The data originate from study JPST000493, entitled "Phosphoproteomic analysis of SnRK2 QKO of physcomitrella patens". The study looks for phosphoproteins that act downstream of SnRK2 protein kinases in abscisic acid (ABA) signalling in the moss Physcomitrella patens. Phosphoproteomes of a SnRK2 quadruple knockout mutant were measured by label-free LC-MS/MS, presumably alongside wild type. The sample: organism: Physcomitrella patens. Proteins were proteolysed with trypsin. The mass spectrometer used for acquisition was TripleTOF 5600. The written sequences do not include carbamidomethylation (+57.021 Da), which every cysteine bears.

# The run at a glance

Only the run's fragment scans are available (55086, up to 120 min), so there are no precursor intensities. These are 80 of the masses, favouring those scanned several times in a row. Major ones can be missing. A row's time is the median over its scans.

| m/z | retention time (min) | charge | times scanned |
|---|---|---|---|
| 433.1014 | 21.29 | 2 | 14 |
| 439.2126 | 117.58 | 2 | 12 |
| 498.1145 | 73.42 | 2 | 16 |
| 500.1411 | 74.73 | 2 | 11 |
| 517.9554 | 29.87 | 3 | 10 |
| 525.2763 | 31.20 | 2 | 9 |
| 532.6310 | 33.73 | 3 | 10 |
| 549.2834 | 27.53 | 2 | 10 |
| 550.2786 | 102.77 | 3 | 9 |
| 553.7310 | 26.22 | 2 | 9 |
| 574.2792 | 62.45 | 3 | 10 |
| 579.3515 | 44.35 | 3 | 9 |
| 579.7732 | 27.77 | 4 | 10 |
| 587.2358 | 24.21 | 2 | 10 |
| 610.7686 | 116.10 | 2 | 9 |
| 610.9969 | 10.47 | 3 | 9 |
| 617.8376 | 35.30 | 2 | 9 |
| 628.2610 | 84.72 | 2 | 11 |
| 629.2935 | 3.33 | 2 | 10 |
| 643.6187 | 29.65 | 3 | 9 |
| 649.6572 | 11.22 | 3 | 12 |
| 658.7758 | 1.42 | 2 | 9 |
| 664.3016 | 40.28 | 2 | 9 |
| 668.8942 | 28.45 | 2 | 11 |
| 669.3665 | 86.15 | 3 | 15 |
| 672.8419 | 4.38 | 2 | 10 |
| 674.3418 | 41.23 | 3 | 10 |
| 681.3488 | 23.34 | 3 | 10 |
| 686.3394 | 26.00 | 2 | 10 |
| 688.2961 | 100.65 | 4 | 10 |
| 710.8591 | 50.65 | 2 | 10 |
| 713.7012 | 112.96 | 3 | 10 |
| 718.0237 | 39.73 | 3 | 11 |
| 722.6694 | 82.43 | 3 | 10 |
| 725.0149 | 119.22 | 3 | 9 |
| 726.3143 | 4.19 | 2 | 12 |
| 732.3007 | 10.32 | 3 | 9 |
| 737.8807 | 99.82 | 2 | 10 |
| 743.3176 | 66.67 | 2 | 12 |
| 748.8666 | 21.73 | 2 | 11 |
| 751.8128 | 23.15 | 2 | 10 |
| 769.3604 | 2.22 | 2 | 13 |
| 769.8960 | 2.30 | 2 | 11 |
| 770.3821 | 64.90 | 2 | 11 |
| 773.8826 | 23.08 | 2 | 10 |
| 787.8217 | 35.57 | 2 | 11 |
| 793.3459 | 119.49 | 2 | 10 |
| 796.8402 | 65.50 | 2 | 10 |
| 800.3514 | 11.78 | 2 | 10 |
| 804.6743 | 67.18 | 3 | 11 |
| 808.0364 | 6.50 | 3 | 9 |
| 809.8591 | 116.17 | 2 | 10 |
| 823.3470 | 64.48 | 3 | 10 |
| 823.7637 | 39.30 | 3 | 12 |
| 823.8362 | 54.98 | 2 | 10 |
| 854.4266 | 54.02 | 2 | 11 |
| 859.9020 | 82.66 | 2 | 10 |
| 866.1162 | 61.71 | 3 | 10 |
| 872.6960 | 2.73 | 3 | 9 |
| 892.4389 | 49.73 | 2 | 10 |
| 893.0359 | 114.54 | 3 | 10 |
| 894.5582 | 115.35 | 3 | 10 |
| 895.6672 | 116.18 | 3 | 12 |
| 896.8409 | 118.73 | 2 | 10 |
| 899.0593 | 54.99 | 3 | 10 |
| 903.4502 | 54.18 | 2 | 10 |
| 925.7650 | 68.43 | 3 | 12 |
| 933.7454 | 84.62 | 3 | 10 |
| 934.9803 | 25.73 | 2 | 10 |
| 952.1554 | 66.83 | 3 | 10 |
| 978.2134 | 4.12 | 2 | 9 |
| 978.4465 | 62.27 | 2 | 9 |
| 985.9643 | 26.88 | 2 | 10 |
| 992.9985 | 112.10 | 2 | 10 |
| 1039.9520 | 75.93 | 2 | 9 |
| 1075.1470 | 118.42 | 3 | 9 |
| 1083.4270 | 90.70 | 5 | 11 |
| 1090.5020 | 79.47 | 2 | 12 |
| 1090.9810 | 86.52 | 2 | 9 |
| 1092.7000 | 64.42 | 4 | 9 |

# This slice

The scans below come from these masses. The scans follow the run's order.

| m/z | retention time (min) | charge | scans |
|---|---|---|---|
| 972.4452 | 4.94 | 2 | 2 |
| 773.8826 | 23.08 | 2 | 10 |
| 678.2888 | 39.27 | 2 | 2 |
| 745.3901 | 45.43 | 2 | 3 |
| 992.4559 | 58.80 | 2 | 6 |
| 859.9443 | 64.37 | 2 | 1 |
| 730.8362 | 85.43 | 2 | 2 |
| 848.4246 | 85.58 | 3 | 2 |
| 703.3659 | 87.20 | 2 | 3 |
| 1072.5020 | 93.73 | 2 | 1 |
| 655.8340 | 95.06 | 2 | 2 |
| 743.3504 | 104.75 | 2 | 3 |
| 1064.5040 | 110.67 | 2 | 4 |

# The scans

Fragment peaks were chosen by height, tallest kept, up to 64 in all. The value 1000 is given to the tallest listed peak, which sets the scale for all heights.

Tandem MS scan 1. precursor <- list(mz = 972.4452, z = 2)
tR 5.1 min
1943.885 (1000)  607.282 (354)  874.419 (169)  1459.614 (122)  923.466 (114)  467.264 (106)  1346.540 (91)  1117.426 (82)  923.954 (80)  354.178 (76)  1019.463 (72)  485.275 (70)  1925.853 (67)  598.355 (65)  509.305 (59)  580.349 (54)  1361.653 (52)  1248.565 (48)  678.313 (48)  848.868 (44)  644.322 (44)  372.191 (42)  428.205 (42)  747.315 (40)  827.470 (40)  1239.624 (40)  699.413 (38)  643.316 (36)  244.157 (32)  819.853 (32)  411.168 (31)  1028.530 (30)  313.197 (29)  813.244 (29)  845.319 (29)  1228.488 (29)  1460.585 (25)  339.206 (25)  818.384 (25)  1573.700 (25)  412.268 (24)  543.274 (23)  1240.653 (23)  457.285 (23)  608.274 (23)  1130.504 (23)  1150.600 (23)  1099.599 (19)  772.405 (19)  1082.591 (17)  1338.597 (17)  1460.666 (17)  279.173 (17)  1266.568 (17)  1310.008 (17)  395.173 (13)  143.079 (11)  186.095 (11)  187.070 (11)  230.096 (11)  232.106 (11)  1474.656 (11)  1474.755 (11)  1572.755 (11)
Sequence: AAQTIITQNSAS(+79.97)APVS(+79.97)PK
Posterior probability: 95%
What each peak is:
143.08	b2
354.18	b4-H2O
372.19	b4
411.17	y3
467.26	b5-H2O
485.28	b5
509.31	y5-H3PO4
580.35	b6-H2O
598.36	b6
607.28	y5
678.31	y6
699.41	b7
818.38	y8-H3PO4
827.47	b8
845.32	y7
923.47	precursor-H3PO4++
1019.46	y10-H3PO4
1028.53	b10
1117.43	y10
1228.49	y11-NH3
1239.62	b13-H3PO4
1248.57	b12-H2O
1266.57	b12
1346.54	y12
1361.65	y13-H3PO4
1459.61	y13
1474.76	y14-H3PO4
1943.89	precursor

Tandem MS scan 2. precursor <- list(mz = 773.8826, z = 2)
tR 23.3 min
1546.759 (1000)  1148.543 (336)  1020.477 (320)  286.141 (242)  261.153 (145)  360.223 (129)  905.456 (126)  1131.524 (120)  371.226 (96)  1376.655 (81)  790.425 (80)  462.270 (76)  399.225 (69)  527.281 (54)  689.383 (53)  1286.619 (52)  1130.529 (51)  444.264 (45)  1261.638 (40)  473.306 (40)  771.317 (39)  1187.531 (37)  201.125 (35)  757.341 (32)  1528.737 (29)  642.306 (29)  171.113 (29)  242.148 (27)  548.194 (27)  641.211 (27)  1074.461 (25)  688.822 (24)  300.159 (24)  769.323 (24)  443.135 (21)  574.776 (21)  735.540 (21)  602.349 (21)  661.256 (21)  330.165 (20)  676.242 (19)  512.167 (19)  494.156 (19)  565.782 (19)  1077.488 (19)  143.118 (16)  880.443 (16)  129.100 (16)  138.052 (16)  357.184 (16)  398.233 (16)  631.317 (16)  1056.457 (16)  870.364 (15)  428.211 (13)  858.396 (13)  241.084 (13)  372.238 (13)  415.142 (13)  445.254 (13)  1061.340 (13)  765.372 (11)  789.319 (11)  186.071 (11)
Sequence: VADIQDDTSEIVGGK
Posterior probability: 99%
What each peak is:
143.12	a2
171.11	b2
242.15	internal-IQ
261.15	y3
286.14	b3
330.17	internal-SEI
360.22	y4
371.23	a4
399.23	b4
428.21	internal-ADIQ
473.31	y5
527.28	b5
574.78	y11++
602.35	y6
631.32	y12++
642.31	b6
688.82	y13++
689.38	y7
757.34	b7
765.37	precursor-NH3++
790.43	y8
858.40	b8
905.46	y9
1020.48	y10
1056.46	b10-H2O
1074.46	b10
1130.53	y11-H2O
1131.52	y11-NH3
1148.54	y11
1187.53	b11
1261.64	y12
1286.62	b12
1376.66	y13
1546.76	precursor

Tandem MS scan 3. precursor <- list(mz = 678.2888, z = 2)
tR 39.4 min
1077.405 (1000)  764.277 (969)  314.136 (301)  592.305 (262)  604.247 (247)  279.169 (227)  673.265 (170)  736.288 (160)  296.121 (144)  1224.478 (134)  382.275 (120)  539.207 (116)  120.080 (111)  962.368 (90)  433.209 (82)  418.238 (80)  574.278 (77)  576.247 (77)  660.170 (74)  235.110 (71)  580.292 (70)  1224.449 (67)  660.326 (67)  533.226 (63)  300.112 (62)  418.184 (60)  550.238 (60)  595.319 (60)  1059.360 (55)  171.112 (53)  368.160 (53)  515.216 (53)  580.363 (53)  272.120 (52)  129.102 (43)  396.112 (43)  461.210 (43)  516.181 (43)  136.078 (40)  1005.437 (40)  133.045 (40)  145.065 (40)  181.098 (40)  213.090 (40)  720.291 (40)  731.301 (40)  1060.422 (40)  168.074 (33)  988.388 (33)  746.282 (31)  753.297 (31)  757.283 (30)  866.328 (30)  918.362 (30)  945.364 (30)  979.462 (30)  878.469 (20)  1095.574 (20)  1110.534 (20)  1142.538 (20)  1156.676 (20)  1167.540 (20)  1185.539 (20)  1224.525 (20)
Sequence: RCESACPTDFL
Posterior probability: 99%
What each peak is:
120.08	F immonium
279.17	y2
300.11	b2-NH3
418.18	a3
516.18	b4-NH3
539.21	b9++
574.28	y5-H2O
604.25	b5
736.29	a6
764.28	b6
962.37	b8
1077.41	b9
1224.48	b10

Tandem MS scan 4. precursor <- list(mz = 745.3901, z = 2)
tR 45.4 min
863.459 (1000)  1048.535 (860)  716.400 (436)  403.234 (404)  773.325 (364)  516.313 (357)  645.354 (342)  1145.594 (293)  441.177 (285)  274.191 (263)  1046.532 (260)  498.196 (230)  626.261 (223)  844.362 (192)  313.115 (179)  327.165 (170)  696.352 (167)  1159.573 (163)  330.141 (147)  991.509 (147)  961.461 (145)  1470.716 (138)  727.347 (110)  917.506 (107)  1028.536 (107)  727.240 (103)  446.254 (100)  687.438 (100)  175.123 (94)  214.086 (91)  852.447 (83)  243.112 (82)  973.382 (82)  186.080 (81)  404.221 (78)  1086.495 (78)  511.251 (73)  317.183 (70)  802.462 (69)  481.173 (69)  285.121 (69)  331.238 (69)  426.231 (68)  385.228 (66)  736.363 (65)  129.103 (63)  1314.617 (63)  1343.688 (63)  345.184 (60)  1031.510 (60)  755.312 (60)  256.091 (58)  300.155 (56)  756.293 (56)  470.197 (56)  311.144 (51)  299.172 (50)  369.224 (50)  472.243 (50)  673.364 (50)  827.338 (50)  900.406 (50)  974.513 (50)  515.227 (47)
Sequence: GSSLVEDDKIDLAK
Posterior probability: 99%
What each peak is:
129.10	y1-H2O
214.09	b3-H2O
317.18	a4
327.17	b4-H2O
331.24	y3
345.18	b4
426.23	b5-H2O
446.25	y4
673.36	y12++
687.44	y6
802.46	y7
917.51	y8
1028.54	y9-H2O
1046.53	y9
1145.59	y10
1343.69	b13

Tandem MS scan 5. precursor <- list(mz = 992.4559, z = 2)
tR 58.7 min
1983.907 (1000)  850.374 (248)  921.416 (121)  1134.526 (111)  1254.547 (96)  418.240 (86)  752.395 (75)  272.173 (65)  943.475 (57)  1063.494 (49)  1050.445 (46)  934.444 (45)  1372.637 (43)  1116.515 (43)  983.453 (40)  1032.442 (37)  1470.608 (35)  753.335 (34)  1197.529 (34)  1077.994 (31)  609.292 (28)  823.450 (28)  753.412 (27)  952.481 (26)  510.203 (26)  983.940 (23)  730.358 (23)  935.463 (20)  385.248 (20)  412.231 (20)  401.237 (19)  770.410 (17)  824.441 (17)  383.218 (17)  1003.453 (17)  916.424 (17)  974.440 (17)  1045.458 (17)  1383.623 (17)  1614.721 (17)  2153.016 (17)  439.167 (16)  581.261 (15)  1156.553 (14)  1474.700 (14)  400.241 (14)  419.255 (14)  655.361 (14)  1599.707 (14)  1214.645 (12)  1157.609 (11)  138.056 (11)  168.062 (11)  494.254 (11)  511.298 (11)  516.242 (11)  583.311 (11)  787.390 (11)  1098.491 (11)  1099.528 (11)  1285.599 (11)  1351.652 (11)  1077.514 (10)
Sequence: LSIAESEGFEAPGSVAS(+79.97)PR
Posterior probability: 99%
What each peak is:
272.17	y2
385.25	b4
412.23	y4-H3PO4
439.17	y3
510.20	y4
511.30	y5-H3PO4
583.31	b6-H2O
655.36	y7-H3PO4
730.36	b7
752.40	y8-H3PO4
753.34	y7
787.39	b8
823.45	y9-H3PO4
850.37	y8
916.42	b9-H2O
921.42	y9
934.44	b9
943.48	precursor-H3PO4++
952.48	y10-H3PO4
983.45	precursor-H2O++
983.94	precursor-NH3++
1032.44	y10-H2O
1050.45	y10
1063.49	b10
1116.52	b11-H2O
1134.53	b11
1156.55	y12-H3PO4
1197.53	y11
1254.55	y12
1285.60	y13-H3PO4
1372.64	y14-H3PO4
1470.61	y14
1474.70	b15
1983.91	precursor

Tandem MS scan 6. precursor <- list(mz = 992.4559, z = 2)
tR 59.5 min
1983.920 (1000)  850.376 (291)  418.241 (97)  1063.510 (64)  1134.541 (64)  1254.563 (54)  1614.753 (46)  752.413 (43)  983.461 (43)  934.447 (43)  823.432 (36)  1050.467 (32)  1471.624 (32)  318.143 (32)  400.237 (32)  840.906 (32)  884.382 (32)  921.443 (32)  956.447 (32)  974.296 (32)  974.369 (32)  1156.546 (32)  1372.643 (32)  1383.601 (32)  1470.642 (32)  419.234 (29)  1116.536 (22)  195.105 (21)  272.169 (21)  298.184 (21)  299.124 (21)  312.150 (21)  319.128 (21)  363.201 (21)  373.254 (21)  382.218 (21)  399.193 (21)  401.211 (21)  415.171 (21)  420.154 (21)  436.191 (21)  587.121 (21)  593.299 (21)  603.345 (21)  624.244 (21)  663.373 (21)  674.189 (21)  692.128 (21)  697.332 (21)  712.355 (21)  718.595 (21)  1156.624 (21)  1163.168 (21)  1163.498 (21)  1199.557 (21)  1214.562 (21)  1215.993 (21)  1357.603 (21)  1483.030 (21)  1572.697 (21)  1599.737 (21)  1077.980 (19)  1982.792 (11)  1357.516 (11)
The same precursor as scan 5. The peaks in common include that scan's b9, b10, b11, y2, y8, y10 and y12.
Sequence: LSIAESEGFEAPGSVAS(+79.97)PR
Posterior probability: 80%
Close rivals: LSIAESEGFEAPGS(+79.97)VASPR - 10%
What each peak is, taking the likeliest candidate:
272.17	y2
712.36	b7-H2O
752.41	y8-H3PO4
823.43	y9-H3PO4
850.38	y8
934.45	b9
983.46	precursor-H2O++
1050.47	y10
1063.51	b10
1116.54	b11-H2O
1134.54	b11
1254.56	y12
1357.60	b14-H2O
1372.64	y14-H3PO4
1383.60	y13
1470.64	y14
1614.75	b17-H3PO4
1983.92	precursor

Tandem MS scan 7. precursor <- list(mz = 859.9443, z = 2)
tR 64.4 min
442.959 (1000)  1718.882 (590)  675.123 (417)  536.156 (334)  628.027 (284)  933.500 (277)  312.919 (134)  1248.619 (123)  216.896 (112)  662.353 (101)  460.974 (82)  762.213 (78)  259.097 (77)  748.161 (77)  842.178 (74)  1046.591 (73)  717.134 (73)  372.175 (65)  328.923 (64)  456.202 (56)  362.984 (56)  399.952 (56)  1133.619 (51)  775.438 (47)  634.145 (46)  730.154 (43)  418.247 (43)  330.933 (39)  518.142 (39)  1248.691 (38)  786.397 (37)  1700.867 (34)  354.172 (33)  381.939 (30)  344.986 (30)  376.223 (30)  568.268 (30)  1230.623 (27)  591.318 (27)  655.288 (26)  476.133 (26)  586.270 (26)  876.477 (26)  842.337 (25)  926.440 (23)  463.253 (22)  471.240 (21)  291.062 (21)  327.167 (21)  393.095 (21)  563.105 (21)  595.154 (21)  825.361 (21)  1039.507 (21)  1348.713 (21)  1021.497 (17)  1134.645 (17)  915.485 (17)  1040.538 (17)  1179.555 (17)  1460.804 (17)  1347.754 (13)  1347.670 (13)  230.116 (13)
Sequence: EELVDSLGTIAQSGTAK
Posterior probability: 99%
What each peak is:
230.12	internal-GTA
259.10	b2
354.17	b3-H2O
372.18	b3
376.22	y4
463.25	y5
471.24	b4
568.27	b5-H2O
586.27	b5
591.32	y6
655.29	b6-H2O
662.35	y7
775.44	y8
786.40	b7
876.48	y9
915.49	y10-H2O
926.44	b9-H2O
933.50	y10
1046.59	y11
1133.62	y12
1230.62	y13-H2O
1248.62	y13
1460.80	y15
1718.88	precursor

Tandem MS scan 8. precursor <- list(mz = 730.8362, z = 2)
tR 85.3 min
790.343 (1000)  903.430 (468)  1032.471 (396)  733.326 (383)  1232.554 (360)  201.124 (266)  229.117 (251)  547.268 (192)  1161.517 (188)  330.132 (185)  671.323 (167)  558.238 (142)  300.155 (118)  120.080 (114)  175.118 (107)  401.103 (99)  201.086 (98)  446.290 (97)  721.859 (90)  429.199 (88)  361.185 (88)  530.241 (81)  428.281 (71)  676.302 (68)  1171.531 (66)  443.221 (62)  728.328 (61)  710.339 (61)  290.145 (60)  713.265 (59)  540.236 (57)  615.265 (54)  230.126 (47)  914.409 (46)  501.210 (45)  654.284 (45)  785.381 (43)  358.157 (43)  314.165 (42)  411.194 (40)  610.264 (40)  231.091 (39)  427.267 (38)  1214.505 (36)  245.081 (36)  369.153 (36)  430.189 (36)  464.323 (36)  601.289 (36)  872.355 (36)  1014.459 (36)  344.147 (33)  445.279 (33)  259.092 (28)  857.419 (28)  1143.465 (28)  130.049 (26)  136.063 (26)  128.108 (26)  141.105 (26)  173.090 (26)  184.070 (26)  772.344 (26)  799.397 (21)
Sequence: DIAEELGGEWADR
Posterior probability: 99%
What each peak is:
173.09	internal-AE-CO
175.12	y1
201.09	internal-AE
201.12	a2
229.12	b2
259.09	internal-EE
290.15	y2
300.16	b3
330.13	internal-AEE
358.16	y6-H2O++
361.19	y3
411.19	b4-H2O
429.20	b4
443.22	y8-H2O++
530.24	y4-NH3
540.24	b5-H2O
547.27	y4
558.24	b5
671.32	b6
676.30	y5
710.34	b7-H2O
733.33	y6
772.34	y7-H2O
785.38	b8
790.34	y7
903.43	y8
914.41	b9
1014.46	y9-H2O
1032.47	y9
1161.52	y10
1171.53	b11
1232.55	y11

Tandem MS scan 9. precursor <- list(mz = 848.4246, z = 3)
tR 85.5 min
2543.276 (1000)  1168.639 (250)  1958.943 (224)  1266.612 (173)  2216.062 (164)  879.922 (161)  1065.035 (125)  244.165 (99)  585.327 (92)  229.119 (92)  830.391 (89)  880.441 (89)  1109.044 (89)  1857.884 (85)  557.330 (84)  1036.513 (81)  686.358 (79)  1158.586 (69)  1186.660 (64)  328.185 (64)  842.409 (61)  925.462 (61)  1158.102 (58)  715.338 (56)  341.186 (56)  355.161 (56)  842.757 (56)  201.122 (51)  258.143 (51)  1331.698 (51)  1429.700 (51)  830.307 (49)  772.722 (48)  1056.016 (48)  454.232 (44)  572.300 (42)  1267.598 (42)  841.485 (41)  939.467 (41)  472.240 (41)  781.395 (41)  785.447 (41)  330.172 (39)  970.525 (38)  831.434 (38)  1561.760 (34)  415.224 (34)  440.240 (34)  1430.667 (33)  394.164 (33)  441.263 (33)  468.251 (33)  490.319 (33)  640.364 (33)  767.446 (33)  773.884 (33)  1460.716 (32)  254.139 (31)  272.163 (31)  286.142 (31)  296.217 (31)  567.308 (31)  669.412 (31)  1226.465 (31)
Sequence: LDVSGLTVVTEYPTETATRVS(+79.97)PK
Posterior probability: 85%
Close rivals: LDVSGLTVVTEYPTETAT(+79.97)RVSPK - 10%
What each peak is, taking the likeliest candidate:
201.12	a2
229.12	b2
244.17	y2
272.16	internal-GLT
328.19	b3
394.16	internal-TEY
415.22	b4
454.23	b5-H2O
472.24	b5
557.33	a6
567.31	b6-H2O
585.33	b6
669.41	y6-H3PO4
686.36	b7
715.34	y12++
781.40	y14-H3PO4++
785.45	b8
830.39	y14++
841.49	y8-H3PO4
842.41	precursor-H2O+++
842.76	precursor-NH3+++
879.92	y15++
939.47	y8
970.53	y9-H3PO4
1036.51	y18++
1056.02	y19-H2O++
1065.04	y19++
1158.10	y21++
1168.64	y11-H3PO4
1266.61	y11
1331.70	y12-H3PO4
1429.70	y12
1460.72	y13-H3PO4
1561.76	y14-H3PO4
1857.88	y16
1958.94	y17
2216.06	y20
2543.28	precursor

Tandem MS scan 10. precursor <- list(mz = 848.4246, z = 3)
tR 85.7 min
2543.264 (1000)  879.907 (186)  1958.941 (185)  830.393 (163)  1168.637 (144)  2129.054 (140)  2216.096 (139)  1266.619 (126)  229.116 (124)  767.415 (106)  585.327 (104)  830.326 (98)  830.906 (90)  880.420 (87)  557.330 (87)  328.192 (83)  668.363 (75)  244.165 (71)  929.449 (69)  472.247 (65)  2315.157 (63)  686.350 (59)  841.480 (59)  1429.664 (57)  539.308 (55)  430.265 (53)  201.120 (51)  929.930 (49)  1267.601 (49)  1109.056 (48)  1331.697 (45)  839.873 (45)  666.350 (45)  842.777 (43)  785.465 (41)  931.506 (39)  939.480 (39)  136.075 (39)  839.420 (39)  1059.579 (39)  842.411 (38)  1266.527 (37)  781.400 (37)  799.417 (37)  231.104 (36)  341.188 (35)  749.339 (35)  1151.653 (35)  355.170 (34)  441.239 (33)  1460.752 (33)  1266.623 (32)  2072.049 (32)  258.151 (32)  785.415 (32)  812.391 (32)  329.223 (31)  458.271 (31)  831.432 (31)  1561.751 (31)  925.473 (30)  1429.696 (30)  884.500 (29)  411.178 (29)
Sequence: LDVSGLTVVTEYPTETATRVS(+79.97)PK
Posterior probability: 45%
Close rivals: LDVSGLTVVTEYPTET(+79.97)ATRVSPK - 30%; LDVSGLTVVTEYPTETAT(+79.97)RVSPK - 25%
What each peak is, taking the likeliest candidate:
136.08	Y immonium
201.12	a2
229.12	b2
244.17	y2
328.19	b3
472.25	b5
557.33	a6
585.33	b6
666.35	y12-H3PO4++
668.36	b7-H2O
767.42	b8-H2O
781.40	y14-H3PO4++
830.39	y14++
841.48	y8-H3PO4
842.41	precursor-H2O+++
879.91	y15++
884.50	b9
929.45	y16++
939.48	y8
1168.64	y11-H3PO4
1266.62	y11
1331.70	y12-H3PO4
1429.66	y12
1460.75	y13-H3PO4
1958.94	y17
2072.05	y18
2129.05	y19
2216.10	y20
2315.16	y21
2543.26	precursor

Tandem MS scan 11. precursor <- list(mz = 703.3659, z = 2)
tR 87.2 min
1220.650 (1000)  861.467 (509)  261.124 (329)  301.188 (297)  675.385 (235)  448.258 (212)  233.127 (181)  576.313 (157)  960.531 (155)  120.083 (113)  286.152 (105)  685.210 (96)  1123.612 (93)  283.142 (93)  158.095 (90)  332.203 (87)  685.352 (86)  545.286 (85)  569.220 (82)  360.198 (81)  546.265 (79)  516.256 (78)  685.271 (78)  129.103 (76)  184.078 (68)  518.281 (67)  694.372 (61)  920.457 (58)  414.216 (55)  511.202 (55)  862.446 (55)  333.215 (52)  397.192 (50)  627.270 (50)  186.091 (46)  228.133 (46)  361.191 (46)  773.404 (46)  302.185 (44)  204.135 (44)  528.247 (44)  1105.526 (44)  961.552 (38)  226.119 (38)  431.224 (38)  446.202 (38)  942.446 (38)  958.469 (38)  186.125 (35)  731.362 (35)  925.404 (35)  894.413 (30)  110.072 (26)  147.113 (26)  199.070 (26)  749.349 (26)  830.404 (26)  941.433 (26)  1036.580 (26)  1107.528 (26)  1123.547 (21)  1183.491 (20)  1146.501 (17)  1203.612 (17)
Sequence: NAPYVWVQFPGK
Posterior probability: 99%
What each peak is:
120.08	F immonium
129.10	y1-H2O
147.11	y1
158.10	a2
186.13	y2-H2O
204.14	y2
228.13	internal-VQ
233.13	internal-PY-CO
261.12	internal-PY
283.14	b3
301.19	y3
414.22	internal-WVQ
431.22	y4-NH3
446.20	b4
448.26	y4
528.25	b5-NH3
576.31	y5
675.39	y6
694.37	precursor-H2O++
731.36	b6
773.40	internal-PYVWVQ
830.40	b7
861.47	y7
958.47	b8
960.53	y8
1105.53	b9
1123.61	y9
1203.61	y10-NH3
1220.65	y10

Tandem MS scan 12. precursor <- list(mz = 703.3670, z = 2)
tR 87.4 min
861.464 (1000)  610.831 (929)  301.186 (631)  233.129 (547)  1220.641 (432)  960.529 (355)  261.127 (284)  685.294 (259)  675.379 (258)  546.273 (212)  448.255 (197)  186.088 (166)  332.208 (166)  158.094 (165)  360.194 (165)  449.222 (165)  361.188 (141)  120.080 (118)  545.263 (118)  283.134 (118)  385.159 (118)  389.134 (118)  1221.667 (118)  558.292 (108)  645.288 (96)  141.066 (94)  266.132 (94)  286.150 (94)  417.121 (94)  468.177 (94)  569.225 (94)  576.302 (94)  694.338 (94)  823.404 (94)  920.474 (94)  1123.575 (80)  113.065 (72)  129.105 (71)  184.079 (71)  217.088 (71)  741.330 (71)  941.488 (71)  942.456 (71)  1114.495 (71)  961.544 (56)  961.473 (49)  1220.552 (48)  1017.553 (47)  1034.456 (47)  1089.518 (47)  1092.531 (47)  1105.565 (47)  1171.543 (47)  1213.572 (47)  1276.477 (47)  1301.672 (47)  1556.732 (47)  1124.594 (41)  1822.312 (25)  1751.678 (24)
Same precursor as scan 11 and at about the same time. The peaks in common include scan 11's b3, y3, y4, y6, y7, y8 and y10.
Sequence: NAPYVWVQFPGK
Posterior probability: 99%
What each peak is:
120.08	F immonium
158.09	a2
186.09	b2
283.13	b3
301.19	y3
448.26	y4
545.26	b5
546.27	internal-PYVW
610.83	y10++
675.38	y6
861.46	y7
960.53	y8
1105.57	b9
1123.58	y9
1220.64	y10

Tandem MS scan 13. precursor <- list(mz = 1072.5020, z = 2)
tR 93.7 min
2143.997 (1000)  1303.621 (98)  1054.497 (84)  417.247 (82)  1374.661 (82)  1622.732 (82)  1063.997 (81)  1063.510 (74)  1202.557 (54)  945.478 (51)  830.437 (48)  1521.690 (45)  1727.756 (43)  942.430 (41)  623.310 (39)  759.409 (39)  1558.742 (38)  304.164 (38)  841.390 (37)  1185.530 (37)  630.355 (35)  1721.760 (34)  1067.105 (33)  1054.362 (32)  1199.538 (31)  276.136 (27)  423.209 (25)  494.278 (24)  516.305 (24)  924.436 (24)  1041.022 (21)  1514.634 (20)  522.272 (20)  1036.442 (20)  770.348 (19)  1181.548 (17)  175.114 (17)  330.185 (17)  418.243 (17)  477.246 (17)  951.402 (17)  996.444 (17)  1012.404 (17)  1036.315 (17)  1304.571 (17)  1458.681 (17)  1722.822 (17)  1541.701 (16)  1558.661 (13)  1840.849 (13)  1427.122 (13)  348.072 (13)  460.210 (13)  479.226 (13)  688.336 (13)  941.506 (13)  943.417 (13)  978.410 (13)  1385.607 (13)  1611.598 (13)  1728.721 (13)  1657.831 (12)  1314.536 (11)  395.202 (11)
Sequence: GFAFVTM(+15.99)ATQEDAENVIER
Posterior probability: 99%
What each peak is:
276.14	b3
304.16	y2
417.25	y3
423.21	b4
494.28	a5
516.31	y4
522.27	b5
623.31	b6
630.36	y5
759.41	y6
770.35	b7
830.44	y7
841.39	b8
924.44	b9-H2O
942.43	b9
945.48	y8
1063.51	precursor-H2O++
1064.00	precursor-NH3++
1181.55	b11-H2O
1185.53	y10-NH3
1199.54	b11
1202.56	y10
1303.62	y11
1374.66	y12
1385.61	b13
1514.63	b14
1521.69	y13
1558.74	y14-CH4SO
1622.73	y14
1727.76	b16
1840.85	b17
2144.00	precursor

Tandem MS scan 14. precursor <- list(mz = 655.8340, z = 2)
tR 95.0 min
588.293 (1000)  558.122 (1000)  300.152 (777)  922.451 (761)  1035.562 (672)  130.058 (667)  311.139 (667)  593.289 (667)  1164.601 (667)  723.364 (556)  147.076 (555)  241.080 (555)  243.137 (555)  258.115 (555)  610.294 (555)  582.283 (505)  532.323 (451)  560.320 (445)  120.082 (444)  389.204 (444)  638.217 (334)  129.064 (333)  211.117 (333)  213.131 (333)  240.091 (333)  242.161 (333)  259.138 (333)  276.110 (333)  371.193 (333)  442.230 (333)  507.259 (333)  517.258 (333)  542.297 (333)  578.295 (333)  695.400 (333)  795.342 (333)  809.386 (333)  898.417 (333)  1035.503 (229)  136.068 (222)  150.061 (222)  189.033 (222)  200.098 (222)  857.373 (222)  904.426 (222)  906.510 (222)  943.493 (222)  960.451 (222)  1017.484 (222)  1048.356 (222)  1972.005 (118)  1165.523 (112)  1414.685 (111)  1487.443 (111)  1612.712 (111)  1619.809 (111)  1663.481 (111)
Sequence: IEGIFYAQLEQ
Posterior probability: 99%
What each peak is:
120.08	F immonium
129.06	y1-H2O
147.08	y1
243.14	b2
300.15	b3
371.19	y3-H2O
389.20	y3
442.23	internal-AQLE
517.26	y4
542.30	b5-H2O
588.29	y5
723.36	b6
898.42	y7
922.45	b8
1035.56	b9
1164.60	b10

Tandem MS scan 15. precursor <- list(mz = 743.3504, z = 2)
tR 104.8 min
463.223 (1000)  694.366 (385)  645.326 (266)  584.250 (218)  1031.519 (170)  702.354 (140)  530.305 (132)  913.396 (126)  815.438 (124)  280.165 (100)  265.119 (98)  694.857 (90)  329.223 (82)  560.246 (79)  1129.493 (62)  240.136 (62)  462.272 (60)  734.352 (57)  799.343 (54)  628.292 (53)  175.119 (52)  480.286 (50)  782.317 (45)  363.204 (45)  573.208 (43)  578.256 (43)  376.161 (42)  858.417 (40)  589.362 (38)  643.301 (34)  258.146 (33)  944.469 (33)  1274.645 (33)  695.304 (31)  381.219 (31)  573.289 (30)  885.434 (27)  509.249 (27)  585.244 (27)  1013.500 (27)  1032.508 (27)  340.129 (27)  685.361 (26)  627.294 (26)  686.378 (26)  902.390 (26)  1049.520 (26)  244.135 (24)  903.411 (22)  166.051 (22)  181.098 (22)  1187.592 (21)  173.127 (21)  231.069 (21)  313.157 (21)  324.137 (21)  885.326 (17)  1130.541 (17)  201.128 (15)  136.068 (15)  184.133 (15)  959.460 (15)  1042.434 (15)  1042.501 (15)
Sequence: LSGVSELGDTGRS(+79.97)K
Posterior probability: 90%
Close rivals: LSGVSELGDT(+79.97)GRSK - 10%
What each peak is, taking the likeliest candidate:
173.13	a2
240.14	b3-H2O
258.15	b3
530.31	y5-H3PO4
573.29	b6
628.29	y5
643.30	y12++
645.33	y6-H3PO4
686.38	b7
694.37	precursor-H3PO4++
702.35	y7-H3PO4
734.35	precursor-H2O++
782.32	y7-H2O
815.44	y8-H3PO4
858.42	b9
913.40	y8
944.47	y9-H3PO4
959.46	b10
1031.52	y10-H3PO4
1129.49	y10
1187.59	y12-H3PO4
1274.65	y13-H3PO4

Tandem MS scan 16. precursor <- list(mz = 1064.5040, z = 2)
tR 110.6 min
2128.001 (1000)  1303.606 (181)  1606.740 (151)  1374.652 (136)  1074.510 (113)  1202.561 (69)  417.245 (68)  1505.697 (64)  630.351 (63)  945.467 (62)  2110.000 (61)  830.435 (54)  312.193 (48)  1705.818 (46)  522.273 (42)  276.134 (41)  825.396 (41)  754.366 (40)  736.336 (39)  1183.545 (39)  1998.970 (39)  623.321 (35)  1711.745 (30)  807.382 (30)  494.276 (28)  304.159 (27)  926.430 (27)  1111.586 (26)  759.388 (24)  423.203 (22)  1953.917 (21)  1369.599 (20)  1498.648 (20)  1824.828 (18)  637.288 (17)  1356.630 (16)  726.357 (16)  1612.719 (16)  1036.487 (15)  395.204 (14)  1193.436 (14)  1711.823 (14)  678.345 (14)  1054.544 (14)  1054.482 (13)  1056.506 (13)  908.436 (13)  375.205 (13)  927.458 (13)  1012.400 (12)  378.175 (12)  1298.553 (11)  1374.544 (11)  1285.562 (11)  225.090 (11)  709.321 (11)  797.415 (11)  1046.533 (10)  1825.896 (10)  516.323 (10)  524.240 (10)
Compared with scan 13, the neutral mass is about 16.00 Da lighter. Shared peaks include that scan's y2, y3, y5, y7, y8, y10, y11 and y12. Shifted by that mass: scan 13's b7 to 754.37, b8 to 825.40, b9 to 926.43, b11 to 1183.55, b13 to 1369.60.
Sequence: GFAFVTMATQEDAENVIER
Posterior probability: 99%
What each peak is:
276.13	b3
304.16	y2
417.25	y3
423.20	b4
494.28	a5
516.32	y4
522.27	b5
623.32	b6
630.35	y5
736.34	b7-H2O
754.37	b7
759.39	y6
807.38	b8-H2O
825.40	b8
830.44	y7
908.44	b9-H2O
926.43	b9
927.46	y8-H2O
945.47	y8
1036.49	b10-H2O
1054.48	b10
1056.51	y9-H2O
1074.51	y9
1183.55	b11
1202.56	y10
1298.55	b12
1303.61	y11
1356.63	y12-H2O
1369.60	b13
1374.65	y12
1498.65	b14
1505.70	y13
1606.74	y14
1612.72	b15
1705.82	y15
1711.75	b16
1824.83	b17
1953.92	b18
2128.00	precursor

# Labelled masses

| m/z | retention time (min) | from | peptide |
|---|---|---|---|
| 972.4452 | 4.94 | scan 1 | AAQTIITQNSAS(+79.97)APVS(+79.97)PK |
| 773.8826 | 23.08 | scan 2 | VADIQDDTSEIVGGK |
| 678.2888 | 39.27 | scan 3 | RCESACPTDFL |
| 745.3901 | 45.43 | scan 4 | GSSLVEDDKIDLAK |
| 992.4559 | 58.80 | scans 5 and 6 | LSIAESEGFEAPGSVAS(+79.97)PR |
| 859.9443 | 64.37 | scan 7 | EELVDSLGTIAQSGTAK |
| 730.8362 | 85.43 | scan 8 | DIAEELGGEWADR |
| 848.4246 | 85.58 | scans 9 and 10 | LDVSGLTVVTEYPTETATRVS(+79.97)PK (site uncertain) |
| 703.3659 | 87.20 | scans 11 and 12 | NAPYVWVQFPGK |
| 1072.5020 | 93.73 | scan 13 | GFAFVTM(+15.99)ATQEDAENVIER |
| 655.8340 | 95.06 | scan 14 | IEGIFYAQLEQ |
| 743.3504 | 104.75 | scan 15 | LSGVSELGDTGRS(+79.97)K (site uncertain) |
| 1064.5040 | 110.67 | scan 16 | GFAFVTMATQEDAENVIER |